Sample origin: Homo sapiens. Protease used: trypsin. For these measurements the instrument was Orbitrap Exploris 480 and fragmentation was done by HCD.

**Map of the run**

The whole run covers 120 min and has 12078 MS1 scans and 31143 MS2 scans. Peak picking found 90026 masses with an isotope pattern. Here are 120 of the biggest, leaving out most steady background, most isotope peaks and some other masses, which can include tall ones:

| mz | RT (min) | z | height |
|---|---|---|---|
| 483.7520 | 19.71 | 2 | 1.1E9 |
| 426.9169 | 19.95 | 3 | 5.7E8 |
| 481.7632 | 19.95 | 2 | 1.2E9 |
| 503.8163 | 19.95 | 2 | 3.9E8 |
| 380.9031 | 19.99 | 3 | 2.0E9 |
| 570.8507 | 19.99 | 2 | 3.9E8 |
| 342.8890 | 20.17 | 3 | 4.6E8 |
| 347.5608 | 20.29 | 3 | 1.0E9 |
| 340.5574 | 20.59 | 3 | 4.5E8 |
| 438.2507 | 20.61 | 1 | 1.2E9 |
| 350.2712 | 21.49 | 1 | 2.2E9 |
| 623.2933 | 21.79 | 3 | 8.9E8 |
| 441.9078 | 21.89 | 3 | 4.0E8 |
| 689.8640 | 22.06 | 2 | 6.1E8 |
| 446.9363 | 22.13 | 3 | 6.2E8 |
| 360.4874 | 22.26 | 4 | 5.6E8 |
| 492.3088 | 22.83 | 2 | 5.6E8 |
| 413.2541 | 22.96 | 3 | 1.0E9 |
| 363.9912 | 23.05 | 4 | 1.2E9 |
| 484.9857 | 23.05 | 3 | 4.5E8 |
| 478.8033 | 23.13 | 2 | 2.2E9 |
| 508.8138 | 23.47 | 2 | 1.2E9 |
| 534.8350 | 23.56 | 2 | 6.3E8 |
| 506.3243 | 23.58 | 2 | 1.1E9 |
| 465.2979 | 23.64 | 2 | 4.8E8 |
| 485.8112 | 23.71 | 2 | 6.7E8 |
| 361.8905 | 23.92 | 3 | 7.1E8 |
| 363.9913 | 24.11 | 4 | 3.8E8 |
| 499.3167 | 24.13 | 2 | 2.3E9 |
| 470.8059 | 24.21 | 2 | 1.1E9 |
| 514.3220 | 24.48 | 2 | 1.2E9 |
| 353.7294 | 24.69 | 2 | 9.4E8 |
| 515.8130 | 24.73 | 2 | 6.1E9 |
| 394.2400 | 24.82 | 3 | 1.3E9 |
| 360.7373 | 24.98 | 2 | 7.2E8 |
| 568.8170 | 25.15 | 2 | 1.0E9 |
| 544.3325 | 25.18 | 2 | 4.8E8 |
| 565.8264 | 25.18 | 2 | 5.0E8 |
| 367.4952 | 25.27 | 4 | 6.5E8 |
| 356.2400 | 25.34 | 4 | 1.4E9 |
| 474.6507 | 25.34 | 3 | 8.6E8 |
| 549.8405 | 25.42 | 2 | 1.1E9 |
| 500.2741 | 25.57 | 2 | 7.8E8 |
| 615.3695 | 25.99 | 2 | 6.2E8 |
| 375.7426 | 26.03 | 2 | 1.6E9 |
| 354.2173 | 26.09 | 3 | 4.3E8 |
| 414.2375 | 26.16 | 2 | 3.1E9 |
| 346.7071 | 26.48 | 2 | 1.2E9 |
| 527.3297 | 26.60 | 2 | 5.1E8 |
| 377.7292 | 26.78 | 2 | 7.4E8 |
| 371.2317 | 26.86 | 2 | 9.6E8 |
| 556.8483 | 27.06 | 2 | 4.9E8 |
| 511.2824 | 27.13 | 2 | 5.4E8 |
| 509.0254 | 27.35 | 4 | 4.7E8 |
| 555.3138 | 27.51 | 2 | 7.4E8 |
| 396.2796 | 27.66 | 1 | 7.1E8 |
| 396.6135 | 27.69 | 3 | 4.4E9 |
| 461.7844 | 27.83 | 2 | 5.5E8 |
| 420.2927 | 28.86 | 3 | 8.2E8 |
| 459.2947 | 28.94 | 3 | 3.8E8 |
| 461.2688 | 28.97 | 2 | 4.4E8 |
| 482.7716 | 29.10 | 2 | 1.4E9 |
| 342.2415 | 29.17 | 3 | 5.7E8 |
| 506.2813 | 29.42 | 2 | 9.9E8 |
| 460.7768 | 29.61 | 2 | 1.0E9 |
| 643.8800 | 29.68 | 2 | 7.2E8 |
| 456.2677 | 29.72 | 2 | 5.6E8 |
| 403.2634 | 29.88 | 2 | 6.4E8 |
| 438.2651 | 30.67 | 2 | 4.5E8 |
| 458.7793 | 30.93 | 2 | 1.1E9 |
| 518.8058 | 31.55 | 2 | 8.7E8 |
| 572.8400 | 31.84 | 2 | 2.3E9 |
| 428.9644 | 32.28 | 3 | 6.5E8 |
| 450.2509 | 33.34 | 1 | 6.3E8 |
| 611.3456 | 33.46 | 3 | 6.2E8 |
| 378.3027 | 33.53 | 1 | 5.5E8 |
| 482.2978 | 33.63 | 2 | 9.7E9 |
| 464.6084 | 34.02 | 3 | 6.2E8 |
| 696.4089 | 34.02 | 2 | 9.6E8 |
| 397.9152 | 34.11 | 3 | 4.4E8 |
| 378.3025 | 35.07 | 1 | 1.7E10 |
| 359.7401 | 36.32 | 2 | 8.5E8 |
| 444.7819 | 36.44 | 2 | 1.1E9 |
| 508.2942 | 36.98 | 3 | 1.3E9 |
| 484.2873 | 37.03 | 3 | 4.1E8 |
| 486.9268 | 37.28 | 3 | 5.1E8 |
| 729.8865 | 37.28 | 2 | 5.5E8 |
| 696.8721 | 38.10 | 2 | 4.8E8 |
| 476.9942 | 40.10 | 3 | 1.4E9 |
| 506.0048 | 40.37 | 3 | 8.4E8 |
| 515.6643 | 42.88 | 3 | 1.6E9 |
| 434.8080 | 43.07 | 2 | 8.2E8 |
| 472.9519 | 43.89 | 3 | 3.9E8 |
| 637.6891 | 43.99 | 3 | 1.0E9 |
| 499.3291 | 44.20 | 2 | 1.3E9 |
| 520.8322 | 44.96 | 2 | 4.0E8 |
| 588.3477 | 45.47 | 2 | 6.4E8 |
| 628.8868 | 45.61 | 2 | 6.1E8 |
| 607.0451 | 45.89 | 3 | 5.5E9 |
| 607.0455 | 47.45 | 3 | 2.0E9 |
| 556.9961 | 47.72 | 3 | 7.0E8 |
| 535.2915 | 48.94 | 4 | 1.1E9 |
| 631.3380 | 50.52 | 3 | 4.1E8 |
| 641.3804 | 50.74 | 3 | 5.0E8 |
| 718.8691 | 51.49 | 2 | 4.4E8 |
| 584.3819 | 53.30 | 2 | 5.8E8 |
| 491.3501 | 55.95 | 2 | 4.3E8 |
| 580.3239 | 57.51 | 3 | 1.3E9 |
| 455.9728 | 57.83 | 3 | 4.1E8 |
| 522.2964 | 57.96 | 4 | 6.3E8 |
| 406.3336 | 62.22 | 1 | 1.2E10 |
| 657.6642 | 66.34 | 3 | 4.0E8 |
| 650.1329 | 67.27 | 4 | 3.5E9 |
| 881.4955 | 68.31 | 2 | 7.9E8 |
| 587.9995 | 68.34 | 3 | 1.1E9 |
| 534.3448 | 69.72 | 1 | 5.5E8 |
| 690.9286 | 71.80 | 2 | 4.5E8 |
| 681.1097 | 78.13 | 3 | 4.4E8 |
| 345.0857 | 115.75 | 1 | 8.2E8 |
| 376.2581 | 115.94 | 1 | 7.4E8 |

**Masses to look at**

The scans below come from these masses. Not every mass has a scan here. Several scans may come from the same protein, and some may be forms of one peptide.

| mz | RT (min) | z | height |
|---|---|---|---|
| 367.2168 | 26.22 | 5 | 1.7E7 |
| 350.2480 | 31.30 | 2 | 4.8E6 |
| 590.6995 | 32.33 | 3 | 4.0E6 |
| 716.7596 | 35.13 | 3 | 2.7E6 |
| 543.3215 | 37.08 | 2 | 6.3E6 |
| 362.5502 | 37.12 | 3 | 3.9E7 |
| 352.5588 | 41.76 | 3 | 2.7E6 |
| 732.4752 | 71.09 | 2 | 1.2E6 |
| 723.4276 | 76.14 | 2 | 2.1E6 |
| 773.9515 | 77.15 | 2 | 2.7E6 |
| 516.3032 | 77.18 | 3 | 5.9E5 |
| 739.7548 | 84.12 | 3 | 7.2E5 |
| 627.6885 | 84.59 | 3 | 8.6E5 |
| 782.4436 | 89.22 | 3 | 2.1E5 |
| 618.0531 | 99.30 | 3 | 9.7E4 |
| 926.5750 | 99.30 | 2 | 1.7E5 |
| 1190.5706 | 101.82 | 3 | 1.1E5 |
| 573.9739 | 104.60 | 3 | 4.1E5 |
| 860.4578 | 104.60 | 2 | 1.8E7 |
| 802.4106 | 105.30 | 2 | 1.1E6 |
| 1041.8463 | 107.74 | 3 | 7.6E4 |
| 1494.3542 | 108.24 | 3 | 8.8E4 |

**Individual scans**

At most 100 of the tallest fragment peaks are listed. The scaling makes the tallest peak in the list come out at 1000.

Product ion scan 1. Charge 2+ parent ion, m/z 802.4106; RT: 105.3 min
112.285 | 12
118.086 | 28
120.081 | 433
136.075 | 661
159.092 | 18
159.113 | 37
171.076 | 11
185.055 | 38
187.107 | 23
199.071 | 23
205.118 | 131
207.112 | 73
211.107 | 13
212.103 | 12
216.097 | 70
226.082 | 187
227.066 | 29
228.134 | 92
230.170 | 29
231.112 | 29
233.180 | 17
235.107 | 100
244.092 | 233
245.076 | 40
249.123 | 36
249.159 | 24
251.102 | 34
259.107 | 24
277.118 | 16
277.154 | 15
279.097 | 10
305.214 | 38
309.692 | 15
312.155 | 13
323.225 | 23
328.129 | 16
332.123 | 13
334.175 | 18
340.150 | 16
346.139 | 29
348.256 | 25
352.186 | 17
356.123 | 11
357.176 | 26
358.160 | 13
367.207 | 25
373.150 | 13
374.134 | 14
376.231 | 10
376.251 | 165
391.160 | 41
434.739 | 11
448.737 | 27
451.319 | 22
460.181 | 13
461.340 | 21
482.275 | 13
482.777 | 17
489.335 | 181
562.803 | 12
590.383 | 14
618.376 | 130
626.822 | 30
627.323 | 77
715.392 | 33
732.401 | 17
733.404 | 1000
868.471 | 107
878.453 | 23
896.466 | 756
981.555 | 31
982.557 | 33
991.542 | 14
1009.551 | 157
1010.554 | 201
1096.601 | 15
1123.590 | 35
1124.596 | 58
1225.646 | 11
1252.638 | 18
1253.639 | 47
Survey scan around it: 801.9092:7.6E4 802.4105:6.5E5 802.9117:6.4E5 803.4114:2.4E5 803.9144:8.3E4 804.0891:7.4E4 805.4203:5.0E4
Assignments:
- y1, 118.086
- immonium F, 120.081
- immonium Y, 136.075
- y2-H2O, 187.107
- y2, 205.118
- internal-FS-CO, 207.112
- internal-NE-CO, 216.097
- internal-NE-H2O, 226.082
- internal-ED-H2O, 227.066
- internal-IN, 228.134
- internal-FS, 235.107
- internal-NE, 244.092
- internal-ED, 245.076
- internal-EF-CO, 249.123
- internal-YI-CO, 249.159
- internal-DY-CO, 251.102
- internal-EF-H2O, 259.107
- internal-EF, 277.118
- internal-YI, 277.154
- internal-DY, 279.097
- whole tag, 305.214
- y3-H2O, 334.175
- internal-IED-H2O, 340.150
- a1, 348.256
- y3, 352.186
- internal-INE, 357.176
- internal-IED, 358.160
- internal-NEF-H2O, 373.150
- b1, 376.251
- internal-NEF, 391.160
- a2, 461.340
- b2, 489.335
- a3, 590.383
- b3, 618.376
- b4-H2O, 715.392
- b4, 733.404
- a5, 868.471
- b5-H2O, 878.453
- b5, 896.466
- a6, 981.555
- a6 iso1, 982.557
- b6-H2O, 991.542
- b6, 1009.551
- b7, 1123.590
- b8, 1252.638
Candidate: (tmtpro)-AIEDYINEFSV (0.99)
Source protein: Complement component C9 (C9, P02748)

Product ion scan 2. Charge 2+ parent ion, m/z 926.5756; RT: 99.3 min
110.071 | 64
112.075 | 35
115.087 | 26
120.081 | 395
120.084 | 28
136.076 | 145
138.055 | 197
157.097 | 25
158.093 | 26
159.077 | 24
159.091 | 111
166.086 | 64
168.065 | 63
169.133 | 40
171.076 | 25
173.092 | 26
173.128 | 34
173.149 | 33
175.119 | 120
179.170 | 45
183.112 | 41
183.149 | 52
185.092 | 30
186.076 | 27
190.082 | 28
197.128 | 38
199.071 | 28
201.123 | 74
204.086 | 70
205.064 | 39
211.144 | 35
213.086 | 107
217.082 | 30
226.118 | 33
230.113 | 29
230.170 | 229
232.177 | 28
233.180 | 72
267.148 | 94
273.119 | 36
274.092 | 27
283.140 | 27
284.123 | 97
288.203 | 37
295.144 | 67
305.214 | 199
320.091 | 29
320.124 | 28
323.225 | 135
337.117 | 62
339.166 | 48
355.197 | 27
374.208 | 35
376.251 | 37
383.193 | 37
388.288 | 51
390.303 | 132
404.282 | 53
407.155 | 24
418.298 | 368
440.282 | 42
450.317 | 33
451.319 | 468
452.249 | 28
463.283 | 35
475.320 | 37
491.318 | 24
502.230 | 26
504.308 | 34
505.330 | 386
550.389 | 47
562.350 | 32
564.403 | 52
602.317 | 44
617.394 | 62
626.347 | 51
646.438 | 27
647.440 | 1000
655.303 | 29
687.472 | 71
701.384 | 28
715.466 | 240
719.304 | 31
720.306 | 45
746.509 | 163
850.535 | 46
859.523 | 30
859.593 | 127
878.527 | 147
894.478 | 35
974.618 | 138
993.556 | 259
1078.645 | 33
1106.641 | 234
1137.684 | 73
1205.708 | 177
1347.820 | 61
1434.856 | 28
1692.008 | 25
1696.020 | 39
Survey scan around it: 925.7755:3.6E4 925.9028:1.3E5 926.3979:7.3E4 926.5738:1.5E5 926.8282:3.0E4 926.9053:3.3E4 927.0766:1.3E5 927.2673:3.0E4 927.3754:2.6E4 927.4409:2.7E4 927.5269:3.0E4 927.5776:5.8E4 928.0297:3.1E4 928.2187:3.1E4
Assignments:
- immonium Y, 136.076
- internal-SP-CO, 157.097
- internal-VP-CO, 169.133
- internal-PI-CO, 183.149
- internal-SP, 185.092
- internal-VP, 197.128
- internal-PI, 211.144
- whole tag, 305.214
- internal-PIY, 374.208
- a1, 390.303
- b1, 418.298
- y1, 451.319
- b2, 505.330
- y2, 550.389
- internal-PIYN(deam)L, 602.317
- y3, 647.440
- a4, 687.472
- internal-PIYN(deam)LV, 701.384
- b4, 715.466
- y4, 746.509
- a5, 850.535
- y5, 859.593
- b5, 878.527
- y6, 974.618
- b6, 993.556
- a7, 1078.645
- b7, 1106.641
- y7, 1137.684
- b8, 1205.708
- y9, 1347.820
- y10, 1434.856
Candidate: (tmtpro)-LSPIYN(deam)LVPVK(tmtpro) (0.99)
Source protein: Complement component C9 (C9, P02748)

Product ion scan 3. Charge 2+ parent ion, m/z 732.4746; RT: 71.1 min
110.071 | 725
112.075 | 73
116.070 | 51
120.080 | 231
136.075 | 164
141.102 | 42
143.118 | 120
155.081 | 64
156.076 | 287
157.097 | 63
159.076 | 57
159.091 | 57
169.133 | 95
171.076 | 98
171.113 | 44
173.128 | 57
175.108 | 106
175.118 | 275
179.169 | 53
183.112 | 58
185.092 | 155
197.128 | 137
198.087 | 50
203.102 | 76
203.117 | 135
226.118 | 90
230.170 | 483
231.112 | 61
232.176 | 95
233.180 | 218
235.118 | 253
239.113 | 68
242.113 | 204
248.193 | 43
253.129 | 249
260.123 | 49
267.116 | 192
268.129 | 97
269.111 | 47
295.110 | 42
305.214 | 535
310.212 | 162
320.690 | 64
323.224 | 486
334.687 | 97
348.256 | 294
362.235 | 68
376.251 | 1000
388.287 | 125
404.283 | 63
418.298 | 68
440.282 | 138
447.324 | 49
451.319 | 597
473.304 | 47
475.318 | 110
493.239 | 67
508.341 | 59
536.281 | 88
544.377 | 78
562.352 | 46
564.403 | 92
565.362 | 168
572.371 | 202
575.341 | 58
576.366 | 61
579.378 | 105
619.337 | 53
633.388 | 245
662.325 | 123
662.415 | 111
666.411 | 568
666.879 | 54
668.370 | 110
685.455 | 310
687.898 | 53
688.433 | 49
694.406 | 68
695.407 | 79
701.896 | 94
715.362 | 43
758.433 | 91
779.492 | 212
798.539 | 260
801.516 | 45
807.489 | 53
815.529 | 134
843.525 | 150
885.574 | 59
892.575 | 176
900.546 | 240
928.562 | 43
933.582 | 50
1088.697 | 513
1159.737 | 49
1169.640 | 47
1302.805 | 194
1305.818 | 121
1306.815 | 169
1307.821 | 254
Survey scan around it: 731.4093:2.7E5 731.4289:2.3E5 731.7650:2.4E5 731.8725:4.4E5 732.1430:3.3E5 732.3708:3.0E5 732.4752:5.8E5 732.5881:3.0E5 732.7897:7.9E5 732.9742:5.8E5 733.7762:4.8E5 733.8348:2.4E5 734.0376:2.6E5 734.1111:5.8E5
Assignments:
- whole tag, 305.214
- internal-PVL, 310.212
- a1, 348.256
- b1, 376.251
- y1, 451.319
- b2, 473.304
- a3, 544.377
- y2-NH3, 562.352
- b3, 572.371
- y2, 579.378
- y3, 666.411
- b4, 685.455
- y4, 779.492
- b5, 798.539
- b6, 885.574
- y5, 892.575
- y7, 1088.697
Candidate: (tmtpro)-APVLISQK(tmtpro) (0.99)
Source protein: Complement component C9 (C9, P02748) (or a close relative)

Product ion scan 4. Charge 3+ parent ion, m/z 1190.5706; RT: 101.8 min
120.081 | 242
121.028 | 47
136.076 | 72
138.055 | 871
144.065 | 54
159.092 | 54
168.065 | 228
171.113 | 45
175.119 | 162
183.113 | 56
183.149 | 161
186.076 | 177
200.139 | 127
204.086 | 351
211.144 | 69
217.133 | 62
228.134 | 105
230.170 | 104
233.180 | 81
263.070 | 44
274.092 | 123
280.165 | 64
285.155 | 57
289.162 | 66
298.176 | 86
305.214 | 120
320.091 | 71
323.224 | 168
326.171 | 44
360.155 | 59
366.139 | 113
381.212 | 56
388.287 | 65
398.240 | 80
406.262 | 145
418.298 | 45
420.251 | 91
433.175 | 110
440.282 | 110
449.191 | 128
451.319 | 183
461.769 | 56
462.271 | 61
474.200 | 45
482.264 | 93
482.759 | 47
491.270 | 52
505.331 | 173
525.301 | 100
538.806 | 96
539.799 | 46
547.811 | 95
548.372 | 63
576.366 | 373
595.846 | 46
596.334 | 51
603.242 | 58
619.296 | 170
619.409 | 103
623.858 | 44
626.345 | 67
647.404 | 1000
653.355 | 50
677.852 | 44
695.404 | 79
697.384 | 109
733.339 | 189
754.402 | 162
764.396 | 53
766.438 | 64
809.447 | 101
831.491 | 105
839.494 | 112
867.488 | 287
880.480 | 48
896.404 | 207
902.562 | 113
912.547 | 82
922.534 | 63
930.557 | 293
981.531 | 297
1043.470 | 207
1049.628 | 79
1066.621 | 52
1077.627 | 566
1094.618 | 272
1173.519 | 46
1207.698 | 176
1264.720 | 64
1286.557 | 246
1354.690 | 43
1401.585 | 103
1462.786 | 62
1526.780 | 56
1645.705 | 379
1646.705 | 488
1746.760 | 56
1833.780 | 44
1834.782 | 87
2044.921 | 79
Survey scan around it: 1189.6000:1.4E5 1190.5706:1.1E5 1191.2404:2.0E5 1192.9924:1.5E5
Assignments:
- immonium F, 120.081
- immonium Y, 136.076
- y1, 175.119
- internal-PLS-H2O, 280.165
- internal-GIN, 285.155
- y2, 289.162
- internal-PLS, 298.176
- whole tag, 305.214
- internal-GM(ox)D, 320.091
- internal-DPL, 326.171
- internal-PFD, 360.155
- internal-GINI, 398.240
- b1, 406.262
- internal-LGM(ox)D, 433.175
- y3, 449.191
- internal-PFDN, 474.200
- internal-PFDNE, 603.242
- y5, 619.296
- b4, 697.384
- y6, 733.339
- b5, 754.402
- a6, 839.494
- b6, 867.488
- y7, 896.404
- b7, 981.531
- y8, 1043.470
- a8, 1066.621
- b8, 1094.618
- b9, 1207.698
- b10, 1264.720
- y10, 1286.557
- y11, 1401.585
- b12-CH4SO, 1462.786
- b12, 1526.780
- y13, 1645.705
- y13 iso1, 1646.705
- y14, 1746.760
- y15, 1833.780
- y15 iso1, 1834.782
Candidate: (tmtpro)-TAGYGINILGM(ox)DPLSTPFDNEFYNGLC(cam)NR (0.99)
Source protein: Complement component C9 (C9, P02748)

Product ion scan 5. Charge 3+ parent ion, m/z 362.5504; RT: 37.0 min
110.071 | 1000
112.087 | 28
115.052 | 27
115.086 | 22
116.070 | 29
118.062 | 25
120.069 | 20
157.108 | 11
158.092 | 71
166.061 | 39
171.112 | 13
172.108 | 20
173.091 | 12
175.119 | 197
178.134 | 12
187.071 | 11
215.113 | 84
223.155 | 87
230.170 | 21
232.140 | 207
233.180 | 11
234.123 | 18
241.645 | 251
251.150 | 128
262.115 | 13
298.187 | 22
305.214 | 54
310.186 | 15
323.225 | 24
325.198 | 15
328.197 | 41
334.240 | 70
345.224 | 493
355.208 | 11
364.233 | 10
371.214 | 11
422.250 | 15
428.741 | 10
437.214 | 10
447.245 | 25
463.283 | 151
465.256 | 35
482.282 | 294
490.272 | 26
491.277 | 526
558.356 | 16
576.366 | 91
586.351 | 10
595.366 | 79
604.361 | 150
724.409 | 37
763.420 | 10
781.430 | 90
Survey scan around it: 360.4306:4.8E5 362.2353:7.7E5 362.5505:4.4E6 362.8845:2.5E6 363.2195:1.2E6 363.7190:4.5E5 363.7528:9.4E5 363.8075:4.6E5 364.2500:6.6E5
Assignments:
- immonium H, 110.071
- immonium R-NH3, 112.087
- y1-H2O, 157.108
- y1-NH3, 158.092
- internal-LG, 171.112
- y1, 175.119
- y2-NH3, 215.113
- internal-IH-CO, 223.155
- y2, 232.140
- y4++, 241.645
- internal-IH, 251.150
- y5++, 298.187
- whole tag, 305.214
- y3-NH3, 328.197
- a1, 334.240
- y3, 345.224
- internal-IHL, 364.233
- b4++, 371.214
- a2, 463.283
- y4-NH3, 465.256
- y4, 482.282
- b2, 491.277
- a3, 576.366
- b3-H2O, 586.351
- y5, 595.366
- b3, 604.361
- y6, 724.409
Candidate: (tmtpro)-GEIHLGR (0.99)
Source protein: Complement component C9 (C9, P02748)

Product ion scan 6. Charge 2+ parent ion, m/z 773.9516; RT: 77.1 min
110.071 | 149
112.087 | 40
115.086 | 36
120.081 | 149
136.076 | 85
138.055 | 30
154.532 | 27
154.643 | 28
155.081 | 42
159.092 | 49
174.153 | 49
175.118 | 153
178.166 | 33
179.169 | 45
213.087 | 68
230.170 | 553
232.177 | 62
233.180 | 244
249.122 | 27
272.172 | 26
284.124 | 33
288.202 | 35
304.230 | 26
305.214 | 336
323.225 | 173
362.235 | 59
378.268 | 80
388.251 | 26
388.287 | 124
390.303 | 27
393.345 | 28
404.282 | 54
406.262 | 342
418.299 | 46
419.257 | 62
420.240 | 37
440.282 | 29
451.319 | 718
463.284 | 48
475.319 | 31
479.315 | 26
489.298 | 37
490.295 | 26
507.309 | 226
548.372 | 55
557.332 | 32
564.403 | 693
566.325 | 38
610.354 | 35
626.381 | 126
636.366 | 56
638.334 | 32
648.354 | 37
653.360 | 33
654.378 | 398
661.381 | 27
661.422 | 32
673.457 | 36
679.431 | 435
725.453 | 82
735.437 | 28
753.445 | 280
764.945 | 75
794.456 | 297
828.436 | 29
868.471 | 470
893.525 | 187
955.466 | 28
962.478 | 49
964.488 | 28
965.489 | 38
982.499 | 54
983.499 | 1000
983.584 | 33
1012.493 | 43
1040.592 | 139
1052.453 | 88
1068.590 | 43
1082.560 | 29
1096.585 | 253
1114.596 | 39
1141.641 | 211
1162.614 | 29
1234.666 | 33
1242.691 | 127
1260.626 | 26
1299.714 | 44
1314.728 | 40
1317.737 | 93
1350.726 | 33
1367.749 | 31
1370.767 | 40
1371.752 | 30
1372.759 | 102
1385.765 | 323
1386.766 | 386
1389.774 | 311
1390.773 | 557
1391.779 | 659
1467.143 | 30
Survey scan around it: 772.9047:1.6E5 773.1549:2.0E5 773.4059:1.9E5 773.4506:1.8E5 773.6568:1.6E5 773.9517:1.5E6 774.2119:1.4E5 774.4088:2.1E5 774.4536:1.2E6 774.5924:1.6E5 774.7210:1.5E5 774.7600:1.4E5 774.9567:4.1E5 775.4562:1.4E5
Assignments:
- immonium F, 120.081
- internal-TF, 249.122
- whole tag, 305.214
- a1, 378.268
- b1, 406.262
- y1, 451.319
- a2, 479.315
- b2-H2O, 489.298
- b2, 507.309
- y2, 564.403
- a3, 626.381
- b3-H2O, 636.366
- b3, 654.378
- y3-H2O, 661.422
- y3, 679.431
- a4, 725.453
- b4-H2O, 735.437
- b4, 753.445
- precursor-H2O++, 764.945
- y4, 794.456
- b5, 868.471
- y5, 893.525
- b6-H2O, 965.489
- b6, 983.499
- y6, 1040.592
- a7, 1068.590
- b7, 1096.585
- y7, 1141.641
Candidate: (tmtpro)-TTFVDDIK(tmtpro) (0.99)
Source protein: Complement component C9 (C9, P02748)

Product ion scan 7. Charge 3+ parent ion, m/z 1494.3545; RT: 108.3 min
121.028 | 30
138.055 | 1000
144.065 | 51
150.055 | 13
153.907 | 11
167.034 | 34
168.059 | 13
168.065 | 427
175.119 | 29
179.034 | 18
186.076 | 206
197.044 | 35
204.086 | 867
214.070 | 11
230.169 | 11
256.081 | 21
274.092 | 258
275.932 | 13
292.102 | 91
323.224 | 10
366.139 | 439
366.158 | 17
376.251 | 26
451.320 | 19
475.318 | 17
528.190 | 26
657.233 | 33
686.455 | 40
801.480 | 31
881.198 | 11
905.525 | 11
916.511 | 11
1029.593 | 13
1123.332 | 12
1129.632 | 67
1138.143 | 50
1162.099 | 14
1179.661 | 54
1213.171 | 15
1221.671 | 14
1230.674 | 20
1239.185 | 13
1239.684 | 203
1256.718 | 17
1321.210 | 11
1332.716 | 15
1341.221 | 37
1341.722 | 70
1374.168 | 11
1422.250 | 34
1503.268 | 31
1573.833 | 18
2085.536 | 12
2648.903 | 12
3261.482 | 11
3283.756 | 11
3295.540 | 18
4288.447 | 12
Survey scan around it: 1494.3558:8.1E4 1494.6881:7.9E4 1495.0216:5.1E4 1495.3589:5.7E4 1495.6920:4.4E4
Assignments:
- HexNAc fragment, 138.055
- HexNAc fragment, 144.065
- HexNAc-2H2O, 168.065
- y1, 175.119
- HexNAc-H2O, 186.076
- HexNAc, 204.086
- NeuAc-H2O, 274.092
- NeuAc, 292.102
- HexHexNAc, 366.139
- b1, 376.251
- b2, 475.318
- Hex2HexNAc, 528.190
- HexHexNAcNeuAc, 657.233
- y6, 686.455
- y7, 801.480
- y8, 916.511
- y9, 1029.593
- Y0++, 1138.143
- y11-NH3, 1239.684
- y11, 1256.718
- Y2++, 1341.221
- Y2++ iso1, 1341.722
- Y3++, 1422.250
- Y4++, 1503.268
- y14, 1573.833
Candidate: (tmtpro)-AVN(HexNAc4Hex5NeuAc2)ITSENLIDDVVSLIR at M+1 (0.90)
Source protein: Complement component C9 (C9, P02748)

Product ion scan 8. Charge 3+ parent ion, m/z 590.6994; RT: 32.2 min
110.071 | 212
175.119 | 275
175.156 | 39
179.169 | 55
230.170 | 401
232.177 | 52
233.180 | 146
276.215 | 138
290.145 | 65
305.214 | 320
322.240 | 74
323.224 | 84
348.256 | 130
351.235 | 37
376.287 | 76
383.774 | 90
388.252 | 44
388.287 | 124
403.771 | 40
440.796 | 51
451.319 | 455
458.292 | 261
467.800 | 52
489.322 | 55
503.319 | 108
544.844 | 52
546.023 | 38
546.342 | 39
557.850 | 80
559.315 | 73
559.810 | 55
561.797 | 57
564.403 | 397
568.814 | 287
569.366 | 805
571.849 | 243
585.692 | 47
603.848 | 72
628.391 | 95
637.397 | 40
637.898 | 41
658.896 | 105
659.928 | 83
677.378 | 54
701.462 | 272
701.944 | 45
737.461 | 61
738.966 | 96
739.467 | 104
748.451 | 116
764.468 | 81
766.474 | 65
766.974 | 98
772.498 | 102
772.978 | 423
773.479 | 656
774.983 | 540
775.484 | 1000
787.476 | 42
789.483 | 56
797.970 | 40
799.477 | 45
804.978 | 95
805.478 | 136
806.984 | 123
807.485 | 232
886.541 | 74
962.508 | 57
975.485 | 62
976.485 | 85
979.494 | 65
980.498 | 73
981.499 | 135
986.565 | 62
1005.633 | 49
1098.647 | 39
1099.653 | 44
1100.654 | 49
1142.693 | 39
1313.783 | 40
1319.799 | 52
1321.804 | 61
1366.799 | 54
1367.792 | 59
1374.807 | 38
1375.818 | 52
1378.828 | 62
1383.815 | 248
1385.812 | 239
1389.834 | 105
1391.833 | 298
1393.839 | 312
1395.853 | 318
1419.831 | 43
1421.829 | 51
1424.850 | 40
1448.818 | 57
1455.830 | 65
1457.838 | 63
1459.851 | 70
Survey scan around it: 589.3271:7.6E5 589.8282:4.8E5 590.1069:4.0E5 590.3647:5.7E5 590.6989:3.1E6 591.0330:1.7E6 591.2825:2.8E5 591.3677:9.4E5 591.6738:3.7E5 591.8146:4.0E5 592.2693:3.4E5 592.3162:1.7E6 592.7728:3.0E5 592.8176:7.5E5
Assignments:
- immonium H, 110.071
- whole tag, 305.214
- y3++, 351.235
- y1, 451.319
- y2, 564.403
- precursor-CH4SO+++, 569.366
- b5++, 603.848
- y6++, 659.928
- y3, 701.462
- y4, 772.498
- y5, 886.541
- b4-CH4SO, 1005.633
- b5-CH4SO, 1142.693
Candidate: (tmtpro)-M(ox)K(tmtpro)NAHLK(tmtpro) (0.90)
Source protein: Complement component C9 (C9, P02748)

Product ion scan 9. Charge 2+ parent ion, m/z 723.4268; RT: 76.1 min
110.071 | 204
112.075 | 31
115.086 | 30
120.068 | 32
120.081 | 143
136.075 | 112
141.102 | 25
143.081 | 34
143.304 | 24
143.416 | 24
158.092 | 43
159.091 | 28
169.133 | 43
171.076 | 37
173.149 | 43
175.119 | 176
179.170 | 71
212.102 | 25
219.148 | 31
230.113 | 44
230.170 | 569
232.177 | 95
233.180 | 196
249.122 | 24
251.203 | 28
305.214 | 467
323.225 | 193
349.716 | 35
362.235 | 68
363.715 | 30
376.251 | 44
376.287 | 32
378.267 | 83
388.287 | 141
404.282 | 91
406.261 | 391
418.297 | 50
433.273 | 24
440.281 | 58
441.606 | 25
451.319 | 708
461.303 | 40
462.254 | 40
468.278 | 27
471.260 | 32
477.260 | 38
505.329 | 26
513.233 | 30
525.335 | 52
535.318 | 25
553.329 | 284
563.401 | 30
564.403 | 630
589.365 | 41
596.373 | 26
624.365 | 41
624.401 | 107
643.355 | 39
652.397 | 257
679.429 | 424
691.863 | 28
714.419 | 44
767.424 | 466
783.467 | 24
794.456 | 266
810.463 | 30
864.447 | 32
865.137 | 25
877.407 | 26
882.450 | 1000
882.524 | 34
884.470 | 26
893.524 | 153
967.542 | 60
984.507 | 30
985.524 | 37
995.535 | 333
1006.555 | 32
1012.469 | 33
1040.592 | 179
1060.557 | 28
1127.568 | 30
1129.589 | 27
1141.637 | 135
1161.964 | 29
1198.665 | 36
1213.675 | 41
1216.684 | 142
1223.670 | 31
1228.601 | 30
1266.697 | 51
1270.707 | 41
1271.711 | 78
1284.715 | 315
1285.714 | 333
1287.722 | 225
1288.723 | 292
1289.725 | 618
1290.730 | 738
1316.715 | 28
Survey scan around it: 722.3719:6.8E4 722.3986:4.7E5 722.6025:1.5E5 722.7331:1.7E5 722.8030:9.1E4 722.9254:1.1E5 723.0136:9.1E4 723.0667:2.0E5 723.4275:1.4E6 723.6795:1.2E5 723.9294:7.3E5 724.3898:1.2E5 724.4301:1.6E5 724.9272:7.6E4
Compared with scan 6, this peptide measures about 101.05 Da lighter. The peaks in common include scan 6's b1, y1, y2, y3, y4, y5 and y6. Shifted by that mass: scan 6's b3 to 553.329 (b2 here), b4 to 652.397 (b3 here), b5 to 767.424 (b4 here), b6 to 882.450 (b5 here), b7 to 995.535 (b6 here).
Assignments:
- immonium F, 120.081
- whole tag, 305.214
- a1, 378.267
- b1, 406.261
- y1, 451.319
- a2, 525.335
- b2-H2O, 535.318
- b2, 553.329
- y2, 564.403
- a3, 624.401
- b3, 652.397
- y3, 679.429
- precursor-H2O++, 714.419
- b4, 767.424
- y4, 794.456
- b5-H2O, 864.447
- b5, 882.450
- y5, 893.524
- a6, 967.542
- b6, 995.535
- y6, 1040.592
Candidate: (tmtpro)-TFVDDIK(tmtpro) (0.99)
Source protein: Complement component C9 (C9, P02748)

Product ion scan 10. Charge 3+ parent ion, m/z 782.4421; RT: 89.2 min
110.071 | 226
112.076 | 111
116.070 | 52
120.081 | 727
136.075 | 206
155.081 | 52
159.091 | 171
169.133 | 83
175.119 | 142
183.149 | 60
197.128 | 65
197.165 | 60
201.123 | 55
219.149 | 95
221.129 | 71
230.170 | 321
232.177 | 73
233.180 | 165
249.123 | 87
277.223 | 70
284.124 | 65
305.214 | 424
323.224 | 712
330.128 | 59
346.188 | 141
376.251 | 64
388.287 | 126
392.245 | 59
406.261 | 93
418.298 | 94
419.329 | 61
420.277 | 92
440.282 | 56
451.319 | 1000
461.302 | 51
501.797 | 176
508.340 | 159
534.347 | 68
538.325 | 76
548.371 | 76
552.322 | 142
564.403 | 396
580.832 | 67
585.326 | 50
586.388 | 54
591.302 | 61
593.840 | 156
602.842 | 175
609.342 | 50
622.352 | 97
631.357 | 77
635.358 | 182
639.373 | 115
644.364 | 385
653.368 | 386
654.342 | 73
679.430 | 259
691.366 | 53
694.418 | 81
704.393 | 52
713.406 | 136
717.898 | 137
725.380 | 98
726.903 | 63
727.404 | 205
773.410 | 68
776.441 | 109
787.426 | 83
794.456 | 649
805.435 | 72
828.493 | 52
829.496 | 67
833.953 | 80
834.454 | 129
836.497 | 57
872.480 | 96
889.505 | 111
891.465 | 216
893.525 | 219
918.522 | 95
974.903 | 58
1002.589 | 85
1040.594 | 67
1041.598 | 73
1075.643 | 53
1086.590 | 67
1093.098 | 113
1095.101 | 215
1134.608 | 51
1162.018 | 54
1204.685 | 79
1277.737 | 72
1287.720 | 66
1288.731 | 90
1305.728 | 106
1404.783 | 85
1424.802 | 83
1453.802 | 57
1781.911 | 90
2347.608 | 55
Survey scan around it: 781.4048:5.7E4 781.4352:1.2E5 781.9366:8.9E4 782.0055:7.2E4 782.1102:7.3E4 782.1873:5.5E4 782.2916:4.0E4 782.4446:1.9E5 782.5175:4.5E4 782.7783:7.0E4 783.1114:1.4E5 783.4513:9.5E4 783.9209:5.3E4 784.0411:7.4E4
Relative to scan 6, the neutral mass is about 798.42 Da heavier. The peaks in common include scan 6's y1, y2, y3, y4, y5 and y6. Shifted by that mass: that scan's b1 to 1204.685 (b8 here), b2 to 1305.728 (b9 here), b6 to 1781.911 (b13 here).
Assignments:
- immonium F, 120.081
- internal-TF-CO, 221.129
- internal-TF, 249.123
- whole tag, 305.214
- internal-VDD, 330.128
- b3++, 346.188
- a1, 392.245
- y1, 451.319
- b6++, 501.797
- b7++, 552.322
- y2, 564.403
- b8-H2O++, 593.840
- b8++, 602.842
- b9-H2O++, 644.364
- b9++, 653.368
- y3, 679.430
- b3, 691.366
- b10-H2O++, 717.898
- b10++, 726.903
- b4-NH3, 773.410
- b11++, 776.441
- y4, 794.456
- b12++, 833.953
- b12++ iso1, 834.454
- b5-NH3, 872.480
- b5, 889.505
- b13++, 891.465
- y5, 893.525
- b6, 1002.589
- y6, 1040.594
- y6 iso1, 1041.598
- b8, 1204.685
- a9, 1277.737
- b9-H2O, 1287.720
- b9-H2O iso1, 1288.731
- b9, 1305.728
- b13, 1781.911
Candidate: (tmtpro)-N(deam)RDVVLTTTFVDDIK(tmtpro) (0.98)
Source protein: Complement component C9 (C9, P02748)

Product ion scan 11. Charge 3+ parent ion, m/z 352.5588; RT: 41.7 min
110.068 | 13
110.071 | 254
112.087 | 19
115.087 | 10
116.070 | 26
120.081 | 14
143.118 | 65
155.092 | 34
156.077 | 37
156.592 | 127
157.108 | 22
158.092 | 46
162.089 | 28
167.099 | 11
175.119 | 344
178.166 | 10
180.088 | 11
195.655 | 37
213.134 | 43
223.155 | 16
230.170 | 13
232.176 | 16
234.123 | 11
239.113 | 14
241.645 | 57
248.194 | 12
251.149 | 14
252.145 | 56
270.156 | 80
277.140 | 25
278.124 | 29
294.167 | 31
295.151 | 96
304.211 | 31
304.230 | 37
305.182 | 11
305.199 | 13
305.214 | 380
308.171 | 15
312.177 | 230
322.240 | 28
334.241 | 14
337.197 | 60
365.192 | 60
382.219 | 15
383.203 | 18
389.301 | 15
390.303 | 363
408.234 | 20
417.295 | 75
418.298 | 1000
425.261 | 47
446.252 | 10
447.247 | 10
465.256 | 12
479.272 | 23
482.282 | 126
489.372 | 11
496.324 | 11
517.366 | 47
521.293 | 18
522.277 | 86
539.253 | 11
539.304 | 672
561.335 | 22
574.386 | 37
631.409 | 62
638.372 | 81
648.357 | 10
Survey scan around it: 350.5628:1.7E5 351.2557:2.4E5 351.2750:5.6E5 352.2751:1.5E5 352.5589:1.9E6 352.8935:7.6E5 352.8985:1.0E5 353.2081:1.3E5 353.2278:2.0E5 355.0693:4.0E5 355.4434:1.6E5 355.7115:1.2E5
Assignments:
- immonium H, 110.071
- immonium R-NH3, 112.087
- y2++, 156.592
- y1-H2O, 157.108
- y1-NH3, 158.092
- y1, 175.119
- y3++, 213.134
- internal-LH-CO, 223.155
- y4++, 241.645
- internal-LH, 251.149
- y5++, 270.156
- y2-H2O, 294.167
- y2-NH3, 295.151
- whole tag, 305.214
- internal-GLH, 308.171
- y2, 312.177
- internal-GGLH, 365.192
- a1, 390.303
- y3-NH3, 408.234
- b1, 418.298
- y3, 425.261
- y4-NH3, 465.256
- y4, 482.282
- a2, 489.372
- b2, 517.366
- y5-NH3, 522.277
- y5, 539.304
- b3, 574.386
- b4, 631.409
- y6, 638.372
Candidate: (tmtpro)-LVGGLHR (0.99)
Source protein: CD5 antigen-like (CD5L, O43866)

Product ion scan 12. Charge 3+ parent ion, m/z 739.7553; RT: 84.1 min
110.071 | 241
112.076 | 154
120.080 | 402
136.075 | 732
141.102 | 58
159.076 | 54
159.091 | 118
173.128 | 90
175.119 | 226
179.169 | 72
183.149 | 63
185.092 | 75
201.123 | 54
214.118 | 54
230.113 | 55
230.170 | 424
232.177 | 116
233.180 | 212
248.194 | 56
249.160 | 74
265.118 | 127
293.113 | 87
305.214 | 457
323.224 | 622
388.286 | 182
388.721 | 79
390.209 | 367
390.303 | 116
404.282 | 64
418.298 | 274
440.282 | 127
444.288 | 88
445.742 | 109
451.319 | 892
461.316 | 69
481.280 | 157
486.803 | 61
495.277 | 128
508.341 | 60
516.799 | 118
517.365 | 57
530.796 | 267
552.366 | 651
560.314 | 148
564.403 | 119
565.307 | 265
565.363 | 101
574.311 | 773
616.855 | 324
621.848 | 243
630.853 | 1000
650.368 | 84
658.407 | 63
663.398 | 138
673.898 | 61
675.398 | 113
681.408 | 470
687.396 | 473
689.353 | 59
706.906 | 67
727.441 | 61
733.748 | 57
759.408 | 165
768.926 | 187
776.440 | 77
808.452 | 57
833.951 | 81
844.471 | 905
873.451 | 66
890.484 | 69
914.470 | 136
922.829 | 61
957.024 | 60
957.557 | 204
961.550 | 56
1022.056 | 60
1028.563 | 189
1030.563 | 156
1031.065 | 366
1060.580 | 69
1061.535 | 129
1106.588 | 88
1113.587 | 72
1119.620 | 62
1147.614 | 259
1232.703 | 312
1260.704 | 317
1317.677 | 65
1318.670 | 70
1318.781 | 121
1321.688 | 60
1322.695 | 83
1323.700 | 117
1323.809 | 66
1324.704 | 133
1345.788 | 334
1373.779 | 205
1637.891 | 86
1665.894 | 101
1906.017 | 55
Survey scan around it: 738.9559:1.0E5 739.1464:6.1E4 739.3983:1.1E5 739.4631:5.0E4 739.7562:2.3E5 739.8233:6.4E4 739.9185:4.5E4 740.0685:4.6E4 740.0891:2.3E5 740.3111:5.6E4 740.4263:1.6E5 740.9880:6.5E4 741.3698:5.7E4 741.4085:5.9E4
Assignments:
- immonium Y, 136.075
- internal-AS, 159.076
- immonium W, 159.091
- internal-SL-CO, 173.128
- internal-SL, 201.123
- internal-NV, 214.118
- internal-YE-CO, 265.118
- internal-YE, 293.113
- whole tag, 305.214
- b3++, 388.721
- b4++, 445.742
- y1, 451.319
- b1, 461.316
- y10+++, 481.280
- b5++, 495.277
- b6++, 530.796
- y2, 552.366
- b7-H2O++, 565.307
- b7++, 574.311
- b8-H2O++, 621.848
- b8++, 630.853
- y3-H2O, 663.398
- y3, 681.408
- b9++, 687.396
- precursor-H2O+++, 733.748
- b3-NH3, 759.408
- b10++, 768.926
- b3, 776.440
- y4, 844.471
- b4-NH3, 873.451
- b4, 890.484
- y5, 957.557
- b6, 1060.580
- a7, 1119.620
- b7, 1147.614
- a8, 1232.703
- b8, 1260.704
- a9, 1345.788
- b9, 1373.779
- a11, 1637.891
- b11, 1665.894
Candidate: (tmtpro)-RPW(diox)NVASLIYETK(tmtpro) (0.90)
Source protein: Complement component C9 (C9, P02748)

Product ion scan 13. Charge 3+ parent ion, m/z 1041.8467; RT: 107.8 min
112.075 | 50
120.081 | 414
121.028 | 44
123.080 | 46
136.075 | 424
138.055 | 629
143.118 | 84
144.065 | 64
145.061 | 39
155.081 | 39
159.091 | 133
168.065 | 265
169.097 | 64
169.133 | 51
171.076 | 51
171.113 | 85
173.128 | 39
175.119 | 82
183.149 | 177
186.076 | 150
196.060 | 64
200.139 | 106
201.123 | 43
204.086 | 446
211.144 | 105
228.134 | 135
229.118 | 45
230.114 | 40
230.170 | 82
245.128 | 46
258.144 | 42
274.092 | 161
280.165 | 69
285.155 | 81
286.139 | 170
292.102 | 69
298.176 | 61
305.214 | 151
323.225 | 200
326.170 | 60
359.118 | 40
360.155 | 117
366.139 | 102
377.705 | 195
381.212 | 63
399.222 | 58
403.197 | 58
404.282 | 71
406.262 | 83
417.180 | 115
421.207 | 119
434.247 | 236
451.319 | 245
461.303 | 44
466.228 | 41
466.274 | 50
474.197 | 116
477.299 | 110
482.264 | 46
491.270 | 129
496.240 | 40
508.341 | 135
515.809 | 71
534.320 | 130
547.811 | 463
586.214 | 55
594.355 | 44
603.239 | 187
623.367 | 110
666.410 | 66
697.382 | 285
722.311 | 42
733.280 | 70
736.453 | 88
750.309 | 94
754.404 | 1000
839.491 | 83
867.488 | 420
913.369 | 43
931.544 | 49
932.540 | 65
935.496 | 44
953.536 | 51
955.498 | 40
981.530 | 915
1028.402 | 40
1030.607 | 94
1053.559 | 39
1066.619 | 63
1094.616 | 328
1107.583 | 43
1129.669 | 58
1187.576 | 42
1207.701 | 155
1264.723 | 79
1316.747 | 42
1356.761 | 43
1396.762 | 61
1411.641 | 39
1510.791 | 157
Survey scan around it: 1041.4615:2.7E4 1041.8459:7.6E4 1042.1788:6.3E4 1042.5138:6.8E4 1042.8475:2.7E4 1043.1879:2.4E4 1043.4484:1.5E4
Relative to scan 4, this peptide measures about 446.17 Da lighter. The peaks in common include scan 4's b1, b4, b5, b6, b7, b8, b9 and b10.
Assignments:
- immonium F, 120.081
- immonium Y, 136.075
- y2-H2O, 171.113
- internal-PLS-H2O, 280.165
- y3-H2O, 285.155
- y3-NH3, 286.139
- internal-PLS, 298.176
- whole tag, 305.214
- internal-DPL, 326.170
- internal-DNE, 359.118
- internal-PFD, 360.155
- internal-PLST, 399.222
- b1, 406.262
- internal-LGMD, 417.180
- y4, 466.228
- internal-PFDN, 474.197
- b2, 477.299
- b3, 534.320
- internal-PFDNE, 603.239
- b4, 697.382
- internal-PFDNEF, 750.309
- b5, 754.404
- a6, 839.491
- b6, 867.488
- a7, 953.536
- b7, 981.530
- a8, 1066.619
- b8, 1094.616
- b9, 1207.701
- b10, 1264.723
- b12, 1510.791
Candidate: (tmtpro)-TAGYGINILGMDPLSTPFDNEFYNGL (0.90)
Source protein: Complement component C9 (C9, P02748)

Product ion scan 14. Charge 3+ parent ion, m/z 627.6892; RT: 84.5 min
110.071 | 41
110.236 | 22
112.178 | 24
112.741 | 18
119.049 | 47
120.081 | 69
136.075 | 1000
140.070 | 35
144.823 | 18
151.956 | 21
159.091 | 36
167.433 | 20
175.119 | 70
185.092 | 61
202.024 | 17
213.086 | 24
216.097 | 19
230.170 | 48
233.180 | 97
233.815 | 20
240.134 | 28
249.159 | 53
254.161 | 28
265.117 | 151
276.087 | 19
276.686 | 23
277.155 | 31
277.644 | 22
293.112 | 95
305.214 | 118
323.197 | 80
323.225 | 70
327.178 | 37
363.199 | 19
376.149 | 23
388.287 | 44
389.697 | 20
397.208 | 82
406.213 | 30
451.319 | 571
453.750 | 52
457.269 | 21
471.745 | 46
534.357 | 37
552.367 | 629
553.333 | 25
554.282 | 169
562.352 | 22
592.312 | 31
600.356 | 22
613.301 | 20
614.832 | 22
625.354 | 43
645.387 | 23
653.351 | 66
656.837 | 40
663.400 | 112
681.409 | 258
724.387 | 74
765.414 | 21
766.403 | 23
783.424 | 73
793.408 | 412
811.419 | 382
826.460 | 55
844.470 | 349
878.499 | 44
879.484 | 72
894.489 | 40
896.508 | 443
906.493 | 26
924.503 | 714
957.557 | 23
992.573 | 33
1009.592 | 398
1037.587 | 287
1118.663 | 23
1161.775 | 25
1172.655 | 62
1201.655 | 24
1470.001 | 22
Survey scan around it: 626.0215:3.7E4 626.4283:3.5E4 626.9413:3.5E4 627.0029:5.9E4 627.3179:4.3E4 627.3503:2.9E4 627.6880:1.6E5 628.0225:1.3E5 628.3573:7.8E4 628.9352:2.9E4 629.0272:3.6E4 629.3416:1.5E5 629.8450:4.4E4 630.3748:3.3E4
Relative to scan 12, the neutral mass is about 336.20 Da lighter. Recurring here: that scan's y1, y2, y3, y4 and y5. Shifted by that mass, divided by the ion's charge: scan 12's b4 to 554.282, b4++ to 277.644, b5++ to 327.178, b6 to 724.387, b7 to 811.419.
Assignments:
- immonium Y, 136.075
- immonium W, 159.091
- internal-IY-CO, 249.159
- b2, 254.161
- internal-YE-CO, 265.117
- y2++, 276.686
- internal-IY, 277.155
- b4++, 277.644
- internal-YE, 293.112
- whole tag, 305.214
- b5++, 327.178
- b7-H2O++, 397.208
- b7++, 406.213
- y1, 451.319
- b8-H2O++, 453.750
- y2-H2O, 534.357
- y2, 552.367
- b4, 554.282
- b10-NH3++, 592.312
- a5, 625.354
- b5, 653.351
- b11-NH3++, 656.837
- y3-H2O, 663.400
- y3, 681.409
- b6, 724.387
- a7, 783.424
- b7-H2O, 793.408
- b7, 811.419
- y4-H2O, 826.460
- y4, 844.470
- a8, 896.508
- b8-H2O, 906.493
- b8, 924.503
- y5, 957.557
- a9, 1009.592
- b9, 1037.587
Candidate: RPWNVASLIYETK(tmtpro) (0.99)
Source protein: Complement component C9 (C9, P02748)

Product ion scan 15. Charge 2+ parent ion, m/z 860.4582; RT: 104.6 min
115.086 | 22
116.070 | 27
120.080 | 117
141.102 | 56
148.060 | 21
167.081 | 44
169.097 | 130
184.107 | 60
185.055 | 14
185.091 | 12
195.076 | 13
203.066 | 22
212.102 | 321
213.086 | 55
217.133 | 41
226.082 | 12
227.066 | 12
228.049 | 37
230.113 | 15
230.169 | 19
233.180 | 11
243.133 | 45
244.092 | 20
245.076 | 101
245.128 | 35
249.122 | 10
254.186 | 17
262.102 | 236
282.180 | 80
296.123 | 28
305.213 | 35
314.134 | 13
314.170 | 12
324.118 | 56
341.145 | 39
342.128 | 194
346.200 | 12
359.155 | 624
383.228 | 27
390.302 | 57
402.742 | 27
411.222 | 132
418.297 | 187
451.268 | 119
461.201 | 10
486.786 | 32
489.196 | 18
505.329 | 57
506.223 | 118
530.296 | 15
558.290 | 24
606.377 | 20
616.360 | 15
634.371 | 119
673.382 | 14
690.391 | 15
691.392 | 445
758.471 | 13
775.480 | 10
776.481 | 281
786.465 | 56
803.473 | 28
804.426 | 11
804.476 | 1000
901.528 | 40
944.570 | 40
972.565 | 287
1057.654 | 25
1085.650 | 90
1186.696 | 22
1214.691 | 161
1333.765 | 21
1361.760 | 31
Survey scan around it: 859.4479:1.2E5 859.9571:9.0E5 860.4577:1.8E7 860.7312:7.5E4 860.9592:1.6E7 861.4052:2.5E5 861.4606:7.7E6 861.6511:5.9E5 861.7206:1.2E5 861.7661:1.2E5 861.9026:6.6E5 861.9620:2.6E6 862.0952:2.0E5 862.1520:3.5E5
Assignments:
- immonium F, 120.080
- internal-PA-CO, 141.102
- y1, 148.060
- internal-PA, 169.097
- internal-PN-CO, 184.107
- internal-PN, 212.102
- internal-FP-CO, 217.133
- internal-LE, 243.133
- y2-H2O, 244.092
- y2-NH3, 245.076
- internal-FP, 245.128
- y2, 262.102
- internal-LPA, 282.180
- whole tag, 305.213
- internal-ALE, 314.170
- y3-H2O, 341.145
- y3-NH3, 342.128
- y3, 359.155
- a1, 390.302
- internal-PALE, 411.222
- b1, 418.297
- y4-NH3, 489.196
- b2, 505.329
- y4, 506.223
- internal-PALEF, 558.290
- a3, 606.377
- b3-H2O, 616.360
- b3, 634.371
- b4-H2O, 673.382
- b4, 691.392
- a5, 776.481
- b5-H2O, 786.465
- b5, 804.476
- b6, 901.528
- a7, 944.570
- b7, 972.565
- a8, 1057.654
- b8, 1085.650
- a9, 1186.696
- b9, 1214.691
- a10, 1333.765
- b10, 1361.760
Candidate: (tmtpro)-ISEGLPALEFPNE (0.99)
Source protein: Complement component C9 (C9, P02748)

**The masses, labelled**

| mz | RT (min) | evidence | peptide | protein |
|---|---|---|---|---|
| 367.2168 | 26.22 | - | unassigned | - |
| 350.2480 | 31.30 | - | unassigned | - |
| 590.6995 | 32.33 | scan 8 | (tmtpro)-M(ox)K(tmtpro)NAHLK(tmtpro) | C9 |
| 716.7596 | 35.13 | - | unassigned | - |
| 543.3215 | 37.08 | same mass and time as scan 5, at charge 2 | (tmtpro)-GEIHLGR | C9 |
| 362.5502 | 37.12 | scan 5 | (tmtpro)-GEIHLGR | C9 |
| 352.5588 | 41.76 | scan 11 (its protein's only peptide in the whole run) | (tmtpro)-LVGGLHR | CD5L (rests on one peptide) |
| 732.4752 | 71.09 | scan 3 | (tmtpro)-APVLISQK(tmtpro) | C9 (or a close relative) |
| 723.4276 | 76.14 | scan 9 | (tmtpro)-TFVDDIK(tmtpro) | C9 |
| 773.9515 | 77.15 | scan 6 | (tmtpro)-TTFVDDIK(tmtpro) | C9 |
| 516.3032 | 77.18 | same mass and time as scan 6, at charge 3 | (tmtpro)-TTFVDDIK(tmtpro) | C9 |
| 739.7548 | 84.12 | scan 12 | (tmtpro)-RPW(diox)NVASLIYETK(tmtpro) | C9 |
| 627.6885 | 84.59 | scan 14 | RPWNVASLIYETK(tmtpro) | C9 |
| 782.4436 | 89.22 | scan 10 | (tmtpro)-N(deam)RDVVLTTTFVDDIK(tmtpro) | C9 |
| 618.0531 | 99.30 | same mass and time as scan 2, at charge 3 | (tmtpro)-LSPIYN(deam)LVPVK(tmtpro) | C9 |
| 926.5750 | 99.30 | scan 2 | (tmtpro)-LSPIYN(deam)LVPVK(tmtpro) | C9 |
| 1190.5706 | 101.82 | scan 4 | (tmtpro)-TAGYGINILGM(ox)DPLSTPFDNEFYNGLC(cam)NR | C9 |
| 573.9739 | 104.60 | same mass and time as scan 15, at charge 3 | (tmtpro)-ISEGLPALEFPNE | C9 |
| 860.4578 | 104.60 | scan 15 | (tmtpro)-ISEGLPALEFPNE | C9 |
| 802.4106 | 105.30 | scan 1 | (tmtpro)-AIEDYINEFSV | C9 |
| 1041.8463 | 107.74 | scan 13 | (tmtpro)-TAGYGINILGMDPLSTPFDNEFYNGL | C9 |
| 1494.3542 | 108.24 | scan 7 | (tmtpro)-AVN(HexNAc4Hex5NeuAc2)ITSENLIDDVVSLIR at M+1 | C9 |

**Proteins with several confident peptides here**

- Scans 1, 2, 3, 4, 5, 6, 7, 8, 9, 10, 12, 13, 14 and 15: 13 peptides of Complement component C9 (C9, P02748). These scans cover residues 155-183, 195-207, 299-305, 310-324, 413-430, 465-490, 497-507 and 546-558 of its 559 residues. 1 of the peptides could also come from a close relative.